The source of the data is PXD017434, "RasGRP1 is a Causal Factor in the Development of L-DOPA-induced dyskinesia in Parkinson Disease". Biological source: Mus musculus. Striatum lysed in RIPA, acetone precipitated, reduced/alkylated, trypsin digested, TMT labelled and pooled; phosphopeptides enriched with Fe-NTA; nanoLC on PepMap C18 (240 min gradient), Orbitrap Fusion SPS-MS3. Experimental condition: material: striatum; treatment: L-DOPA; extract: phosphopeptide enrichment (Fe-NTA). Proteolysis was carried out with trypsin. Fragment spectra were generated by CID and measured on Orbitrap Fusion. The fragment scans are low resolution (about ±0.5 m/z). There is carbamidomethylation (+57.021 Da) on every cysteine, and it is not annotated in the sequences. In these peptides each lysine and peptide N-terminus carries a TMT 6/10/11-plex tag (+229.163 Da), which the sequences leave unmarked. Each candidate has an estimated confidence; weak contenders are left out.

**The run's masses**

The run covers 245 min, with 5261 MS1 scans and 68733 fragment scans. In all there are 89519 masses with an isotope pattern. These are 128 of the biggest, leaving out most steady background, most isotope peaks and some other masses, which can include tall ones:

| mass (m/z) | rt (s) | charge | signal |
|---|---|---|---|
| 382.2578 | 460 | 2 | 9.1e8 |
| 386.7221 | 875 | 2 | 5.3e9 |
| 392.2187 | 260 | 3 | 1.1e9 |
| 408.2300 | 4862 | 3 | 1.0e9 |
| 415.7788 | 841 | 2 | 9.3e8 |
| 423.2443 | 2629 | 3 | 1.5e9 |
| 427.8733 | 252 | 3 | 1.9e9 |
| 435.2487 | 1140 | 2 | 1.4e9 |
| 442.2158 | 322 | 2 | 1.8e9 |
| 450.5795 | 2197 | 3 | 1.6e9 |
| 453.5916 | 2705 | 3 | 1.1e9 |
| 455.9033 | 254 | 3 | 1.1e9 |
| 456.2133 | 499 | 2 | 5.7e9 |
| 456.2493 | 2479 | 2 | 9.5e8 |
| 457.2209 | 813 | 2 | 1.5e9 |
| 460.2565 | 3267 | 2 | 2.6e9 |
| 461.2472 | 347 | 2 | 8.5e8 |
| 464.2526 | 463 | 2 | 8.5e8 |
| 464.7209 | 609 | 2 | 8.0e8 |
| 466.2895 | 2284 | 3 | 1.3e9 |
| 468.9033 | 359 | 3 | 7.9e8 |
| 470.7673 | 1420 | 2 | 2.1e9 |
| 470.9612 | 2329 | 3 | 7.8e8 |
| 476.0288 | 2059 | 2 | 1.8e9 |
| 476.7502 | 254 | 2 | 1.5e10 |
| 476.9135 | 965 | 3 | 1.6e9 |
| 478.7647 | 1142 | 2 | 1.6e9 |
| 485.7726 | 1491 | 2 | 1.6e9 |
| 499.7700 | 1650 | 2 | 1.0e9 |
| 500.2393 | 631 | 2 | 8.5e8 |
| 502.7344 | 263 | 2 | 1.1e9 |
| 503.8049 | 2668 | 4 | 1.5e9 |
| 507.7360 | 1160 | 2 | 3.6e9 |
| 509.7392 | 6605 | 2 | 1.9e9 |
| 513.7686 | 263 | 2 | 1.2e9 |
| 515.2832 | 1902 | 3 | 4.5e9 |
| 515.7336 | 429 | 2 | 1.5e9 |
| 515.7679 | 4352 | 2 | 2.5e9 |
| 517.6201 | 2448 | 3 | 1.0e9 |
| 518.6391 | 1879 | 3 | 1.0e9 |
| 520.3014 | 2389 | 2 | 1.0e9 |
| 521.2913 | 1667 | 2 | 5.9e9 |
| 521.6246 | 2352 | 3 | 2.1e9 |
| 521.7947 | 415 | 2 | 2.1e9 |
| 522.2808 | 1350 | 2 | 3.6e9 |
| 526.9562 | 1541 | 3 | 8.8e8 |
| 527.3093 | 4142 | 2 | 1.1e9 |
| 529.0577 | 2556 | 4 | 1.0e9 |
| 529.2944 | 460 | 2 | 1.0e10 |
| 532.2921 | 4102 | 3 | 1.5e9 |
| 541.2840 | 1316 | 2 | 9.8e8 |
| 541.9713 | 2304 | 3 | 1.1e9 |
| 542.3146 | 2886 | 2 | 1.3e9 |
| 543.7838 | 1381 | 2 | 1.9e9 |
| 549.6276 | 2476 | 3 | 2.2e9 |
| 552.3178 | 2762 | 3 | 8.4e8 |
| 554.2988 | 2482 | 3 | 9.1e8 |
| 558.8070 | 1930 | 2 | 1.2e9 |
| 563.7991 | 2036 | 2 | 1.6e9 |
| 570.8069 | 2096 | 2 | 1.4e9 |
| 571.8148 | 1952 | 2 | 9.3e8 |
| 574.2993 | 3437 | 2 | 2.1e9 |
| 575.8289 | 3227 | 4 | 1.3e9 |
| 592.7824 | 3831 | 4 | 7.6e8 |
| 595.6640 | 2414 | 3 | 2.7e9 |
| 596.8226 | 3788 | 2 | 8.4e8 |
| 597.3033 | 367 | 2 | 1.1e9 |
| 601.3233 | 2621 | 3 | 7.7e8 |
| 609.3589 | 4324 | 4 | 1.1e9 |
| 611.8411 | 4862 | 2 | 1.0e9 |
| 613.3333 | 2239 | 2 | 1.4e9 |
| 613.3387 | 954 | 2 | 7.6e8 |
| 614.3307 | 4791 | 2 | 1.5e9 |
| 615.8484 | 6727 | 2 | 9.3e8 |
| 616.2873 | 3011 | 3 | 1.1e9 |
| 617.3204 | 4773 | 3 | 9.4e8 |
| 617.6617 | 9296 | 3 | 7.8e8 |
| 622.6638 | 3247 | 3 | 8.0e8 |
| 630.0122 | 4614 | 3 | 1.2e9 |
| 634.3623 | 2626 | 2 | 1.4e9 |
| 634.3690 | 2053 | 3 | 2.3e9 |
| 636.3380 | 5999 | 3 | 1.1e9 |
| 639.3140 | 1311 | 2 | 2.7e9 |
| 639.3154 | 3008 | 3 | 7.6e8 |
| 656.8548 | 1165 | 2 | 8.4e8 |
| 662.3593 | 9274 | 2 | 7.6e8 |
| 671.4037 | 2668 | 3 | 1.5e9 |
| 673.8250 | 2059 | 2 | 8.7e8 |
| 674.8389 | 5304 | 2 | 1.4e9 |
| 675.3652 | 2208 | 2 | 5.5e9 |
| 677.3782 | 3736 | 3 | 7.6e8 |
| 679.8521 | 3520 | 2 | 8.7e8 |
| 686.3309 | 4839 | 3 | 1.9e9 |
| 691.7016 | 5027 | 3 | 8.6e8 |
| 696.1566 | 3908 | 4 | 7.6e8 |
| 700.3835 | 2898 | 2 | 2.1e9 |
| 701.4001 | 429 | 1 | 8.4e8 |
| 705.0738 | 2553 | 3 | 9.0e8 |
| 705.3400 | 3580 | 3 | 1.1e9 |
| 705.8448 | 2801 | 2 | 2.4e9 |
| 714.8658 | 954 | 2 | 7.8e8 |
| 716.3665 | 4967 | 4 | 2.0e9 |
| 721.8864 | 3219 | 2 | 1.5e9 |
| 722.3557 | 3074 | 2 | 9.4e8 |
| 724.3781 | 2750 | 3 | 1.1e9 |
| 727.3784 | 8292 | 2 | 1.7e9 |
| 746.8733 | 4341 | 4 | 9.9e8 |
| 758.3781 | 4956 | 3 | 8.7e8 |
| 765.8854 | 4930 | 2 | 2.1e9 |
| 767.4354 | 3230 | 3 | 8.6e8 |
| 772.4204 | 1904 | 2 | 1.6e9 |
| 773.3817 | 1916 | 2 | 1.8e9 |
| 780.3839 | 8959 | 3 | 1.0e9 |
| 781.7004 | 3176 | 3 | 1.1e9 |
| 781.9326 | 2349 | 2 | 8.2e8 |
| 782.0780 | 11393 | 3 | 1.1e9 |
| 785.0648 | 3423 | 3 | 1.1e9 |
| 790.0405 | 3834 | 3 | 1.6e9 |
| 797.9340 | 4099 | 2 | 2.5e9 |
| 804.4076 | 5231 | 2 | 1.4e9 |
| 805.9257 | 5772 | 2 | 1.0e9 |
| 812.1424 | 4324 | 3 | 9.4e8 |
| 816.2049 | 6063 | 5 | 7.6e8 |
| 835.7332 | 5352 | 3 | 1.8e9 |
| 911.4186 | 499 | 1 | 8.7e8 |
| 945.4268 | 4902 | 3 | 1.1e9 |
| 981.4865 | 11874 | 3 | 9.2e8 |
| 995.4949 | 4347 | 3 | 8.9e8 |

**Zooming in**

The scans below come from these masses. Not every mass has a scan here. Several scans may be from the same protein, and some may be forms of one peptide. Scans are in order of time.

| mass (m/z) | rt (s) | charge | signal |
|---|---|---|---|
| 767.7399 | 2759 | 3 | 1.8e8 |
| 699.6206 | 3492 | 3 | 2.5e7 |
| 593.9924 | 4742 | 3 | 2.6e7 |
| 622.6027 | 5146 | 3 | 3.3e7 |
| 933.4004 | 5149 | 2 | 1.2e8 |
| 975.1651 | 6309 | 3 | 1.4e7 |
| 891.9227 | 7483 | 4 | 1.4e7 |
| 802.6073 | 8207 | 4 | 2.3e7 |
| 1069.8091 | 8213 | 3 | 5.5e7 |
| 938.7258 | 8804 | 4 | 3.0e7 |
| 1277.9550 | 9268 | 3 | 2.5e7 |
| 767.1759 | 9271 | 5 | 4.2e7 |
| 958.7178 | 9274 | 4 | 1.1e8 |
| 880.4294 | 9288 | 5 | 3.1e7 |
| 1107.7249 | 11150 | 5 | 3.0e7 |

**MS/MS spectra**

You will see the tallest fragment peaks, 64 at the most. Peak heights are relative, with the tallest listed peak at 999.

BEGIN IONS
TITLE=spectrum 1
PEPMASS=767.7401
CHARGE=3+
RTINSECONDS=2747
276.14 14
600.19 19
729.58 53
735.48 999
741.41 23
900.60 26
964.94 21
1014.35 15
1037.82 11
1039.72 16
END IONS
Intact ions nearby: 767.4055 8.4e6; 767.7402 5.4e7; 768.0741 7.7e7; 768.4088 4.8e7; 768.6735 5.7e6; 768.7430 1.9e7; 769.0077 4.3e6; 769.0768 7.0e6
Call: KQKGSEENLDET[+79.9663]R
Posterior probability: 35%
Also possible: KQKGS[+79.9663]EENLDETR (25%)
Ions assigned for the leading candidate: [(600.19, "y4+"), (735.48, "precursor-H3PO4+++")]

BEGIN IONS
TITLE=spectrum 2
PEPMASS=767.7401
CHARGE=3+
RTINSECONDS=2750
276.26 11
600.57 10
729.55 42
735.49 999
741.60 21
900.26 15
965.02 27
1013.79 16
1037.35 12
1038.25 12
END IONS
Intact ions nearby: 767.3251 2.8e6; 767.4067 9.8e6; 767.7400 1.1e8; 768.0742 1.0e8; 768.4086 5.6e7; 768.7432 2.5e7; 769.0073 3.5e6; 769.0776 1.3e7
Call: KQKGS[+79.9663]EENLDETR
Posterior probability: 45%
Also possible: KQKGSEENLDET[+79.9663]R (15%)
Ions assigned for the leading candidate: [(276.26, "y2+"), (735.49, "precursor-H3PO4+++"), (900.26, "b10-H3PO4++"), (965.02, "b11-H3PO4++")]

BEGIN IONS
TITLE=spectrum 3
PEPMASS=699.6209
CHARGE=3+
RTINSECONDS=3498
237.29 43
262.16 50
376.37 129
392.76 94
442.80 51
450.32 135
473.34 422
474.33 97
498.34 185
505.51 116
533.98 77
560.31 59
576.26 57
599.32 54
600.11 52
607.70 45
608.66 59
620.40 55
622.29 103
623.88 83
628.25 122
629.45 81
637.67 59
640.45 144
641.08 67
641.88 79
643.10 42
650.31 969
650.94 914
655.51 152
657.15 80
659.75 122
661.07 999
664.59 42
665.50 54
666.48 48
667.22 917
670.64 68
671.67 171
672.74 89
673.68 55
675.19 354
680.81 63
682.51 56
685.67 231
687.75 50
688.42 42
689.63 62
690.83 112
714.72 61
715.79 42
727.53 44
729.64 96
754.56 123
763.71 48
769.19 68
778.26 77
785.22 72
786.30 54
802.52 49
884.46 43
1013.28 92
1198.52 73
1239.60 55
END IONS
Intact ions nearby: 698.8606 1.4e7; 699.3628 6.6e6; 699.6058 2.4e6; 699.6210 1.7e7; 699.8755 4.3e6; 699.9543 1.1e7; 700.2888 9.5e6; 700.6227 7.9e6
Call: GDDAS[+79.9663]EEGQN[+0.9840]GS[+79.9663]SPK
Posterior probability: 75%
Ions assigned: [(237.29, "y2++"), (376.37, "y1+"), (392.76, "y5++"), (450.32, "y6++"), (473.34, "y2+"), (474.33, "y2+ 13C"), (498.34, "b7-H2O++"), (505.51, "y7-H2O++"), (667.22, "precursor-H3PO4+++"), (671.67, "y10++"), (685.67, "b11++"), (763.71, "b13-H3PO4++"), (884.46, "b6+"), (1013.28, "b7+"), (1198.52, "b9+")]

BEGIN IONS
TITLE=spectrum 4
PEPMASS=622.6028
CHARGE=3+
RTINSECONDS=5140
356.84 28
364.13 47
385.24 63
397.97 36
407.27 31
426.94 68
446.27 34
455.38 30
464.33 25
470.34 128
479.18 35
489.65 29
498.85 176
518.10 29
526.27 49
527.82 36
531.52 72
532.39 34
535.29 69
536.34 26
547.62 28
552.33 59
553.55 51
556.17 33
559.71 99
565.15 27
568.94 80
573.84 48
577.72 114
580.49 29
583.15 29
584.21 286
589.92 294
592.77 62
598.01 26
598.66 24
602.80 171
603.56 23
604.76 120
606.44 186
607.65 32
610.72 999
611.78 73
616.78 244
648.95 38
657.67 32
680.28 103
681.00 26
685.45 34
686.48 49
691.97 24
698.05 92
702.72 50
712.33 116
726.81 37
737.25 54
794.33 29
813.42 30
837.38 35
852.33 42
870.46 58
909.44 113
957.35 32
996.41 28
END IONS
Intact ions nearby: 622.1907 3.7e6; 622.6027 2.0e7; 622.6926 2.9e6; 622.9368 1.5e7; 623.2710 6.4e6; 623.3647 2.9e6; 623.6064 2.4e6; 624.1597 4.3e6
Call: SFASDGDSGTCS[+79.9663]PLR
Posterior probability: 99%
Ions assigned: [(385.24, "y3+"), (464.33, "b2+"), (470.34, "y8-H2O++"), (479.18, "y8++"), (498.85, "b8++"), (552.33, "y4+"), (568.94, "b10-H2O++"), (577.72, "b10++"), (589.92, "precursor-H3PO4+++"), (616.78, "precursor-H2O+++"), (712.33, "y5+"), (794.33, "b6+"), (813.42, "y6+"), (870.46, "y7+"), (909.44, "b7+"), (957.35, "y8+"), (996.41, "b8+")]

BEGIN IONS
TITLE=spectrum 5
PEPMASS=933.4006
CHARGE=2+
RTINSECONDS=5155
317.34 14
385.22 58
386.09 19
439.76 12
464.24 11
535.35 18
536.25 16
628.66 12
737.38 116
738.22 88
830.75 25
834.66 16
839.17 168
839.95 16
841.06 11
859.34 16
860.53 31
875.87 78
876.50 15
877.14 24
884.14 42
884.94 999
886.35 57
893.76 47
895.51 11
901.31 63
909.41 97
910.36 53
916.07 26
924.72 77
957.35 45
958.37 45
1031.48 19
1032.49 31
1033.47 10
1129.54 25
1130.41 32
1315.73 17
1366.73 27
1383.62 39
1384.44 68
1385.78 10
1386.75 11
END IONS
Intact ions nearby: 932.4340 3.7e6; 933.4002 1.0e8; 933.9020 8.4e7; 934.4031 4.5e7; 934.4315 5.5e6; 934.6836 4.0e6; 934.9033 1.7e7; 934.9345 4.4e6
Same neutral mass as scan 4, at another charge and at about the same time. Recurring here: scan 4's b2+, b7+, y3+ and y8+.
Call: SFASDGDSGTCS[+79.9663]PLR
Posterior probability: 70%
Also possible: SFASDGDS[+79.9663]GTCSPLR (20%); SFASDGDSGT[+79.9663]CSPLR (10%)
Ions assigned for the leading candidate: [(385.22, "y3+"), (386.09, "y3+ 13C"), (464.24, "b2+"), (737.38, "b5+"), (859.34, "y8-H3PO4+"), (909.41, "b7+"), (910.36, "b7+ 13C"), (957.35, "y8+"), (1031.48, "y10-H3PO4+"), (1129.54, "y10+"), (1383.62, "b12-H3PO4+"), (1384.44, "y13-H2O+")]

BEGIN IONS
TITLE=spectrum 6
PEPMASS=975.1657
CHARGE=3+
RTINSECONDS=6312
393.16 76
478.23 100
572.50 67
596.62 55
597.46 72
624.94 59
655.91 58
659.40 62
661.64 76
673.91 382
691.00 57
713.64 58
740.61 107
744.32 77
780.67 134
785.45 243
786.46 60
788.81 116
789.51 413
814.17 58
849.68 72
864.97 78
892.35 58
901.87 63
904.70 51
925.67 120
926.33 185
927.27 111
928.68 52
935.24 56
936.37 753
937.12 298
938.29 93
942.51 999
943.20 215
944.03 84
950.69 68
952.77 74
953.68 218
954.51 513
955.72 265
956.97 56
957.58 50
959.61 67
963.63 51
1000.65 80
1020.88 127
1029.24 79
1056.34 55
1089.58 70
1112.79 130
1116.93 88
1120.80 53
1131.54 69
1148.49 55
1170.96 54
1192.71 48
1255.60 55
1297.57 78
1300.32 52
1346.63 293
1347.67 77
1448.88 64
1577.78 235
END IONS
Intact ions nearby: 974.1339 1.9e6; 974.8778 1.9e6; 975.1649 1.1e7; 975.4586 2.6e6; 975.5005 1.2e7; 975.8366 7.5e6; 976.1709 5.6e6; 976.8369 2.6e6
Call: EKS[+79.9663]PPDQSAVPNT[+79.9663]PPSTPVK
Posterior probability: 50%
Also possible: EKS[+79.9663]PPDQSAVPNTPPST[+79.9663]PVK (20%); EKSPPDQS[+79.9663]AVPNT[+79.9663]PPSTPVK (15%); EKSPPDQS[+79.9663]AVPNTPPST[+79.9663]PVK (5%)
Ions assigned for the leading candidate: [(393.16, "b3-H3PO4++"), (478.23, "y7++"), (572.50, "y3+"), (624.94, "y10-H3PO4++"), (673.91, "y10++"), (691.00, "b9-H3PO4++"), (740.61, "b10-H3PO4++"), (785.45, "b3-H3PO4+"), (786.46, "b3-H3PO4+ 13C"), (788.81, "b11-H3PO4++"), (789.51, "b10++"), (936.37, "b13-H3PO4++"), (942.51, "precursor-H3PO4+++"), (954.51, "y7+"), (1020.88, "y17++"), (1116.93, "b16-H2O++"), (1192.71, "b6+"), (1346.63, "y10+"), (1577.78, "b10+")]

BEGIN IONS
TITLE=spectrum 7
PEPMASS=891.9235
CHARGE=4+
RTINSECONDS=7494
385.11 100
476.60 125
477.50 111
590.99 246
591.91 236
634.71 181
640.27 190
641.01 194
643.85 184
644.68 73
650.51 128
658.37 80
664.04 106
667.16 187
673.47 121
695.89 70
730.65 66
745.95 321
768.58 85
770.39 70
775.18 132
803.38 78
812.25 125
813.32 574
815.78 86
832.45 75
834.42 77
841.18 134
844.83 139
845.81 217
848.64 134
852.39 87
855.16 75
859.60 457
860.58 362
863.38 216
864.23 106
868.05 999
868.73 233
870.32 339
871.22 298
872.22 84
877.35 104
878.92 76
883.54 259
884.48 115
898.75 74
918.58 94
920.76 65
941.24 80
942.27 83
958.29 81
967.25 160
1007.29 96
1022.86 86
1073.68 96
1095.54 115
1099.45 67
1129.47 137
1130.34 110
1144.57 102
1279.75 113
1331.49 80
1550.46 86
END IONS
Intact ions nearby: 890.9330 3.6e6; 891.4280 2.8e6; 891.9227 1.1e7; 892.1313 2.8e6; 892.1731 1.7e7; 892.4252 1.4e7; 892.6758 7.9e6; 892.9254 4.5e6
Against scan 4, this peptide measures about 1698.88 Da heavier. Shared peaks include scan 4's y3+, y6+ and y7+.
Call: KYSDVEVPASVTGHSFASDGDSGTCS[+79.9663]PLR
Posterior probability: 90%
Also possible: KYSDVEVPASVTGHSFASDGDSGT[+79.9663]CSPLR (5%)
Ions assigned for the leading candidate: [(385.11, "y3+"), (590.99, "b6++"), (640.27, "b7++"), (643.85, "b14+++"), (775.18, "y14++"), (813.32, "y6+"), (852.39, "y7-H2O+"), (859.60, "y8-H3PO4+"), (870.32, "y7+"), (1129.47, "y10+"), (1130.34, "y10+ 13C"), (1279.75, "b7+"), (1331.49, "y12+")]

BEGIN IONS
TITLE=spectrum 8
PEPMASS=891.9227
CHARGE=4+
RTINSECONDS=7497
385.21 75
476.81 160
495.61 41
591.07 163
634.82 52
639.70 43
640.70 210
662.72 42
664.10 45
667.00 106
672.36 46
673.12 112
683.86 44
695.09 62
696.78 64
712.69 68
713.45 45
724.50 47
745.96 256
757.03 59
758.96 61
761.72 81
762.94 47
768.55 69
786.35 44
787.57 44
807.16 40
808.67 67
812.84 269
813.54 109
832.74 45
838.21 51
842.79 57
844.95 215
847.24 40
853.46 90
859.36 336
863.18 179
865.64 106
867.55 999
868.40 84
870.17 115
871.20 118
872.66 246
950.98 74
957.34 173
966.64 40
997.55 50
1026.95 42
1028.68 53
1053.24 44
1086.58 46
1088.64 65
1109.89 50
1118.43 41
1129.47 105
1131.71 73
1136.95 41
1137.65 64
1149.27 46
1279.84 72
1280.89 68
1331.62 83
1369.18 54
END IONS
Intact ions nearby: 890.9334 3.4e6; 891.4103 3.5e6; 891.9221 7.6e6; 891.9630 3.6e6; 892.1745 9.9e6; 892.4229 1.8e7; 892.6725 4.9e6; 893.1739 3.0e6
The same precursor as scan 7 and at about the same time. The peaks in common include that scan's b6++, b7+, b7++, y3+, y6+, y7+, y10+ and y12+.
Call: KYSDVEVPASVTGHSFASDGDSGTCS[+79.9663]PLR
Posterior probability: 90%
Also possible: KYSDVEVPASVTGHSFASDGDSGT[+79.9663]CSPLR (5%)
Ions assigned for the leading candidate: [(385.21, "y3+"), (476.81, "b4++"), (591.07, "b6++"), (640.70, "b7++"), (812.84, "b19+++"), (813.54, "y6+"), (859.36, "y8-H3PO4+"), (867.55, "precursor-H3PO4++++"), (870.17, "y7+"), (957.34, "y8+"), (1129.47, "y10+"), (1279.84, "b7+"), (1280.89, "b7+ 13C"), (1331.62, "y12+")]

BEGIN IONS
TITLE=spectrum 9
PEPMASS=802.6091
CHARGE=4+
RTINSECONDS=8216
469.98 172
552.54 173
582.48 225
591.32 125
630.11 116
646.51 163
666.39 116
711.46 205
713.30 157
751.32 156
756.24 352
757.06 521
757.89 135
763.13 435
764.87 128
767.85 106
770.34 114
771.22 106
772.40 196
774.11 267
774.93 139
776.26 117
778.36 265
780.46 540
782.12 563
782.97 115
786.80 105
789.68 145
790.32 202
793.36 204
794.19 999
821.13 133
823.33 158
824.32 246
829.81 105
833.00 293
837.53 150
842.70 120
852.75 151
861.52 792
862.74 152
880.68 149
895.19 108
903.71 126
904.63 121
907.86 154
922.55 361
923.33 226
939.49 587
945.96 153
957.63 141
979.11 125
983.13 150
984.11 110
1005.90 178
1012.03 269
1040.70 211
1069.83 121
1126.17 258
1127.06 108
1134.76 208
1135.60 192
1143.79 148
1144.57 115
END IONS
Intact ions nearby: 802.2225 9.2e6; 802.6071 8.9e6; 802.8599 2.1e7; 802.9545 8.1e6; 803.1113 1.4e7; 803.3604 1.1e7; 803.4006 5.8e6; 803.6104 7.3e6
Call: YSDVEVPASVTGHSFASDGDSGTCS[+79.9663]PLR
Posterior probability: 80%
Ions assigned: [(666.39, "y12++ or a4+"), (763.13, "y22+++ or y23-H3PO4+++"), (772.40, "y7-H3PO4+"), (778.36, "precursor-H3PO4++++"), (823.33, "b5+"), (903.71, "b15++"), (922.55, "b6+"), (1126.17, "b20++")]

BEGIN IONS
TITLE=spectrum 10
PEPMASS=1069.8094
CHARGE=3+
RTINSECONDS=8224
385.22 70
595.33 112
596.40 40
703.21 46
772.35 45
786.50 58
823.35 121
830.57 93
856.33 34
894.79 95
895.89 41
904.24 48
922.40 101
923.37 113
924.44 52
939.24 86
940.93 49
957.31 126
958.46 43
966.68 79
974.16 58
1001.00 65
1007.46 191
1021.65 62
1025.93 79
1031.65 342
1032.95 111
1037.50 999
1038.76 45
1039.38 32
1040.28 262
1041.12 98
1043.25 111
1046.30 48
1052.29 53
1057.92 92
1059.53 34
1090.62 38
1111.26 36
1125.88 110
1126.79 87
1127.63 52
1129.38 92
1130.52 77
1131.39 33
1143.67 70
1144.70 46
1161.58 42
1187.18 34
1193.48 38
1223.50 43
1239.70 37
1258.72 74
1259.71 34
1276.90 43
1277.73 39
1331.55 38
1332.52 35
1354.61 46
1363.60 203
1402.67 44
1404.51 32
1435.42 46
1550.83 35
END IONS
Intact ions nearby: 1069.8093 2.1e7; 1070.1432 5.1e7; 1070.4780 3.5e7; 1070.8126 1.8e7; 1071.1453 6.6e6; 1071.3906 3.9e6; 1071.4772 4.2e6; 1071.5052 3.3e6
Compared with scan 8, this peptide measures about 357.26 Da lighter. Shared peaks include scan 8's y3+, y8+, y10+ and y12+. Shifted by that mass: that scan's b7+ to 922.40 (b6+ here).
Call: YSDVEVPASVTGHSFASDGDSGTCS[+79.9663]PLR
Posterior probability: 75%
Also possible: YSDVEVPASVTGHSFASDGDSGT[+79.9663]CSPLR (15%); YSDVEVPASVTGHSFASDGDS[+79.9663]GTCSPLR (5%)
Ions assigned for the leading candidate: [(385.22, "y3+"), (595.33, "b3+"), (596.40, "b3+ 13C"), (772.35, "y7-H3PO4+"), (786.50, "b13++"), (823.35, "b5+"), (922.40, "b6+"), (957.31, "y8+"), (958.46, "y8+ 13C"), (1037.50, "precursor-H3PO4+++"), (1040.28, "b18++"), (1090.62, "b8+"), (1125.88, "b20++"), (1129.38, "y10+"), (1130.52, "y10+ 13C"), (1143.67, "y22++"), (1331.55, "y12+"), (1332.52, "y12+ 13C"), (1363.60, "b25-H3PO4++")]

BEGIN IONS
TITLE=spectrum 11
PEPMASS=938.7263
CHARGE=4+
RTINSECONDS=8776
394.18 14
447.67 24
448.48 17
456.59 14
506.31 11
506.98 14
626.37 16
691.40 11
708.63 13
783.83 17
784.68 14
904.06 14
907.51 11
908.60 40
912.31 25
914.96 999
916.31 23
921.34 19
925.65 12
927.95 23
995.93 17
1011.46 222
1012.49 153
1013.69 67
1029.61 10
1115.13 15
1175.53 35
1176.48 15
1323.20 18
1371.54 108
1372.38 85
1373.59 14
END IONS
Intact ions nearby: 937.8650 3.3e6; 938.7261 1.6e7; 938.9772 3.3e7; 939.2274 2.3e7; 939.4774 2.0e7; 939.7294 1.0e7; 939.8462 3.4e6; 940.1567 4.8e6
Call: SPPDQSAVPNTPPSTPVKLEEDLPQEPTS[+79.9663]R
Posterior probability: 30%
Also possible: SPPDQSAVPNTPPSTPVKLEEDLPQEPT[+79.9663]SR (15%); SPPDQSAVPNTPPST[+79.9663]PVKLEEDLPQEPTSR (5%)
Ions assigned for the leading candidate: [(447.67, "y7++"), (912.31, "b7+"), (1011.46, "b8+"), (1012.49, "b8+ 13C"), (1371.54, "y22++ or y23-H3PO4++")]

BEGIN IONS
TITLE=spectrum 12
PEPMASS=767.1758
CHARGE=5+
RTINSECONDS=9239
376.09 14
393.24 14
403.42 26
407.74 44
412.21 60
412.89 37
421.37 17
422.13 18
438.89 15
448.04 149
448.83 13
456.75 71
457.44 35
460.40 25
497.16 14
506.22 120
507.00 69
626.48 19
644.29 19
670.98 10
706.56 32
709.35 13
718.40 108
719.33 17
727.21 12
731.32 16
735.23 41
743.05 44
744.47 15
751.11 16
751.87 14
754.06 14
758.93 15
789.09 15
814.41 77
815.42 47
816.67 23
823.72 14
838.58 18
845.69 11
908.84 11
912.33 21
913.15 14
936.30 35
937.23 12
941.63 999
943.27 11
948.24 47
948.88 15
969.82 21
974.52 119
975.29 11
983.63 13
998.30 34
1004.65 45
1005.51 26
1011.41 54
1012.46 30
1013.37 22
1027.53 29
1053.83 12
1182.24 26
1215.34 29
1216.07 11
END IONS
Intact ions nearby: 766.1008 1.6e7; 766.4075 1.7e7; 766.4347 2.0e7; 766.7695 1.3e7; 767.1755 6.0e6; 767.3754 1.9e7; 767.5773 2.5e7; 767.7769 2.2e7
Call: SPPDQSAVPNT[+79.9663]PPST[+79.9663]PVKLEEDLPQEPTSR
Posterior probability: 55%
Also possible: SPPDQSAVPNT[+79.9663]PPS[+79.9663]TPVKLEEDLPQEPTSR (20%); SPPDQSAVPNTPPS[+79.9663]T[+79.9663]PVKLEEDLPQEPTSR (10%)
Ions assigned for the leading candidate: [(407.74, "y7++"), (460.40, "y4+"), (506.22, "b8++"), (814.41, "y7+"), (815.42, "y7+ 13C"), (912.33, "b7+"), (913.15, "b7+ 13C"), (974.52, "y23+++"), (1011.41, "b8+"), (1012.46, "b8+ 13C"), (1215.34, "y19++")]

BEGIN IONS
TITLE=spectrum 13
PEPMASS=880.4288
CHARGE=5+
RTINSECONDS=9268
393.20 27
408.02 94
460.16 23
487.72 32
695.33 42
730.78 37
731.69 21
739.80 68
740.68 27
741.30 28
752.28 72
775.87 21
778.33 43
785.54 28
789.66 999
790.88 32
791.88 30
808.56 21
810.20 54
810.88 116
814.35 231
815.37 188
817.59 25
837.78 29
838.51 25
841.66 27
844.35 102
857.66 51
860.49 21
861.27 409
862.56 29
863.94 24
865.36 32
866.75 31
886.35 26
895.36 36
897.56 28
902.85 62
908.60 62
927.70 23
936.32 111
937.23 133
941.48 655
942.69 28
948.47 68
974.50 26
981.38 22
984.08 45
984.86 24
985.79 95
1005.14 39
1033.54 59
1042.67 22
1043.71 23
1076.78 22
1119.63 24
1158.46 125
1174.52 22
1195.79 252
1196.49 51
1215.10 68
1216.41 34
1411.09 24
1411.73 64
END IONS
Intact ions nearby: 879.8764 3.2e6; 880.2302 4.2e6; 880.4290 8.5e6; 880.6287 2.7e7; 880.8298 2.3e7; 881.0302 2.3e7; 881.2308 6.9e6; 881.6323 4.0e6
Call: EKS[+79.9663]PPDQSAVPNT[+79.9663]PPST[+79.9663]PVKLEEDLPQEPTSR
Posterior probability: 60%
Also possible: EKS[+79.9663]PPDQSAVPNT[+79.9663]PPS[+79.9663]TPVKLEEDLPQEPTSR (15%); EKS[+79.9663]PPDQS[+79.9663]AVPNTPPST[+79.9663]PVKLEEDLPQEPTSR (10%)
Ions assigned for the leading candidate: [(393.20, "b3-H3PO4++"), (408.02, "y7++"), (460.16, "y4+"), (785.54, "b3-H3PO4+"), (789.66, "b10++"), (810.88, "y19+++"), (814.35, "y7+"), (861.27, "precursor-H3PO4^5"), (936.32, "b13-H3PO4++"), (941.48, "y22+++"), (985.79, "b13++"), (1042.67, "y9+"), (1195.79, "b25+++ or y30-H3PO4+++"), (1215.10, "y19++")]

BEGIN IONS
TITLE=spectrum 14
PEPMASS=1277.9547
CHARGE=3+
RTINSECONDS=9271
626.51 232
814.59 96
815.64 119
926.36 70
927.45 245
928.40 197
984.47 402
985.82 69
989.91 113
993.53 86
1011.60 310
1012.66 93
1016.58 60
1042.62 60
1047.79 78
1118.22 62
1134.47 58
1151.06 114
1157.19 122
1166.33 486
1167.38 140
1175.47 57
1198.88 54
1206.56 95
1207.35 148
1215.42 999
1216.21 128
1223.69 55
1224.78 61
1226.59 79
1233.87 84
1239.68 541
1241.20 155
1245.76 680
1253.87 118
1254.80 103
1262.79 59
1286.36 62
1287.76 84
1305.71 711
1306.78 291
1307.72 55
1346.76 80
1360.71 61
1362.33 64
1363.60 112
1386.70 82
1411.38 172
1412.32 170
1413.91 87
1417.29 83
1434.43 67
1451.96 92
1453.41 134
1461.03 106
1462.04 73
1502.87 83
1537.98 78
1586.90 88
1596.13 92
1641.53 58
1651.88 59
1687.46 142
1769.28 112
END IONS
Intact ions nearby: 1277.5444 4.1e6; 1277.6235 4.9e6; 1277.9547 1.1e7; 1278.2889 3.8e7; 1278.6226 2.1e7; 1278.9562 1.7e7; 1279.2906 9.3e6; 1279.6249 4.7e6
Call: SPPDQSAVPNT[+79.9663]PPST[+79.9663]PVKLEEDLPQEPTSR
Posterior probability: 35%
Also possible: SPPDQSAVPNTPPS[+79.9663]T[+79.9663]PVKLEEDLPQEPTSR (20%); SPPDQS[+79.9663]AVPNTPPST[+79.9663]PVKLEEDLPQEPTSR (20%); SPPDQSAVPNT[+79.9663]PPS[+79.9663]TPVKLEEDLPQEPTSR (5%)
Ions assigned for the leading candidate: [(626.51, "b4+"), (814.59, "y7+"), (927.45, "y8+"), (984.47, "y15++"), (993.53, "b8-H2O+"), (1011.60, "b8+"), (1012.66, "b8+ 13C"), (1042.62, "y9+"), (1166.33, "y19-H3PO4++ or y18++"), (1215.42, "y19++"), (1245.76, "precursor-H3PO4+++"), (1305.71, "y20++ or b11-H3PO4+"), (1346.76, "b21-H3PO4++"), (1362.33, "y22-H3PO4++"), (1386.70, "b11-NH3+ or b21-H2O++"), (1411.38, "y22++"), (1413.91, "y12+"), (1451.96, "y23-H2O++"), (1453.41, "b22++"), (1461.03, "y23++ or b23-H3PO4++"), (1586.90, "b14-H3PO4+")]

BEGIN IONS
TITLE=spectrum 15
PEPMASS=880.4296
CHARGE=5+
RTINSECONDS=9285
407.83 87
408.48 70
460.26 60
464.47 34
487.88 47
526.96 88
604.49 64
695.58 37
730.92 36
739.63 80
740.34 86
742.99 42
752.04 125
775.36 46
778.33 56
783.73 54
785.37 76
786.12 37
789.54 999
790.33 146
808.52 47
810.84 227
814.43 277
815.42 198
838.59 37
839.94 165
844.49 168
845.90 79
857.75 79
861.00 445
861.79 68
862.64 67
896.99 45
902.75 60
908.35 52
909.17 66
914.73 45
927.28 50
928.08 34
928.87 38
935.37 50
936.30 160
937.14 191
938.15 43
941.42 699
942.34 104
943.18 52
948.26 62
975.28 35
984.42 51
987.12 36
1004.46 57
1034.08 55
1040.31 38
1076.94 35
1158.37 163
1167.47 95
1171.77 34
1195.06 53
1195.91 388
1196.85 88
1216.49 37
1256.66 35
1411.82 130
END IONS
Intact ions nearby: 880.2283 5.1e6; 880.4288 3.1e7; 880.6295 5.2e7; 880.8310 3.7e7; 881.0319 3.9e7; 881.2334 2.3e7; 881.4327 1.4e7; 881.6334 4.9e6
Call: EKS[+79.9663]PPDQSAVPNT[+79.9663]PPST[+79.9663]PVKLEEDLPQEPTSR
Posterior probability: 55%
Also possible: EKS[+79.9663]PPDQSAVPNT[+79.9663]PPS[+79.9663]TPVKLEEDLPQEPTSR (15%); EKSPPDQS[+79.9663]AVPNT[+79.9663]PPST[+79.9663]PVKLEEDLPQEPTSR (10%)
Ions assigned for the leading candidate: [(407.83, "y7++"), (460.26, "y4+"), (785.37, "b3-H3PO4+"), (789.54, "b10++"), (810.84, "y19+++"), (814.43, "y7+"), (845.90, "b12-H3PO4++"), (861.00, "precursor-H3PO4^5"), (941.42, "y22+++"), (1167.47, "b17-H3PO4++"), (1195.91, "b25+++ or y30-H3PO4+++")]

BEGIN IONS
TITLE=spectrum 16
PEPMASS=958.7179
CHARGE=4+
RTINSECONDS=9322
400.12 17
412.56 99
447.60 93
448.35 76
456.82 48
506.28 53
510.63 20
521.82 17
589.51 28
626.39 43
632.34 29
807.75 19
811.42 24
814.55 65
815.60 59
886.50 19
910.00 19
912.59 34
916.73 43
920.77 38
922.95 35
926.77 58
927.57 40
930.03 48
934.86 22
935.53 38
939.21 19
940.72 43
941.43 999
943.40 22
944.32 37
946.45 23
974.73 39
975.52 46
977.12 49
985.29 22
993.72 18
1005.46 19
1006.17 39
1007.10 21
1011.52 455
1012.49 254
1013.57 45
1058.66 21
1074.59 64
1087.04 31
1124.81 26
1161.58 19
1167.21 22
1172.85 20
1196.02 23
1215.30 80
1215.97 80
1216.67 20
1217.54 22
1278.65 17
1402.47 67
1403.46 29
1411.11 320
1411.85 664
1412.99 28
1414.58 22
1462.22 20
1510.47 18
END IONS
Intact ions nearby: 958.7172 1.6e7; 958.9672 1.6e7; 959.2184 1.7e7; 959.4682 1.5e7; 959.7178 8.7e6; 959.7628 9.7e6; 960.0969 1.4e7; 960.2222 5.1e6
Call: SPPDQSAVPNT[+79.9663]PPST[+79.9663]PVKLEEDLPQEPTSR
Posterior probability: 65%
Also possible: SPPDQSAVPNT[+79.9663]PPS[+79.9663]TPVKLEEDLPQEPTSR (10%)
Ions assigned for the leading candidate: [(412.56, "b6-H2O++"), (589.51, "y5+"), (626.39, "b4+"), (814.55, "y7+"), (912.59, "b7+"), (941.43, "y22+++"), (1011.52, "b8+"), (1012.49, "b8+ 13C"), (1074.59, "y16++"), (1215.30, "y19++"), (1411.11, "y22++")]

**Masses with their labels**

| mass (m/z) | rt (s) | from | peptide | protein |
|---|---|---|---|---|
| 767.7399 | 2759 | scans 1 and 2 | KQKGS[+79.9663]EENLDETR (only a guess) | Add1, if the peptide is right |
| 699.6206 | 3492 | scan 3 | GDDAS[+79.9663]EEGQN[+0.9840]GS[+79.9663]SPK (uncertain) | Add1, if the peptide is right |
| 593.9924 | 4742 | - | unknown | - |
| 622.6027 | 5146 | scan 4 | SFASDGDSGTCS[+79.9663]PLR | Add1 |
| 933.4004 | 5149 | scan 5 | SFASDGDSGTCS[+79.9663]PLR (site uncertain) | Add1 |
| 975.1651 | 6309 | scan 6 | EKS[+79.9663]PPDQSAVPNT[+79.9663]PPSTPVK (site uncertain) | Add1 |
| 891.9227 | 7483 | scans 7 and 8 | KYSDVEVPASVTGHSFASDGDSGTCS[+79.9663]PLR (site uncertain) | Add1 |
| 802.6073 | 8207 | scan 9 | YSDVEVPASVTGHSFASDGDSGTCS[+79.9663]PLR (uncertain) | Add1, if the peptide is right |
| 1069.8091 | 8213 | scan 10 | YSDVEVPASVTGHSFASDGDSGTCS[+79.9663]PLR (site uncertain) | Add1 |
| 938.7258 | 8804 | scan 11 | SPPDQSAVPNTPPSTPVKLEEDLPQEPTS[+79.9663]R (only a guess) | Add1, if the peptide is right |
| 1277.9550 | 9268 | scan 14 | SPPDQSAVPNT[+79.9663]PPST[+79.9663]PVKLEEDLPQEPTSR (only a guess) | Add1, if the peptide is right |
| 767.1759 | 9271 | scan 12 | SPPDQSAVPNT[+79.9663]PPST[+79.9663]PVKLEEDLPQEPTSR (site uncertain) | Add1 |
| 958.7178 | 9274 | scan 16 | SPPDQSAVPNT[+79.9663]PPST[+79.9663]PVKLEEDLPQEPTSR (uncertain) | Add1, if the peptide is right |
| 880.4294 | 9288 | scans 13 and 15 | EKS[+79.9663]PPDQSAVPNT[+79.9663]PPST[+79.9663]PVKLEEDLPQEPTSR (uncertain) | Add1, if the peptide is right |
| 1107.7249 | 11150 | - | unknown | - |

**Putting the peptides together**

- Scans 4, 5, 6, 7, 8, 10 and 12: 5 peptides of Alpha-adducin (Add1, Q9QYC0). These scans cover residues 406-434 and 598-629 of its 735 residues. Scans 1, 2, 3, 9, 11, 13, 14, 15 and 16 may belong here too.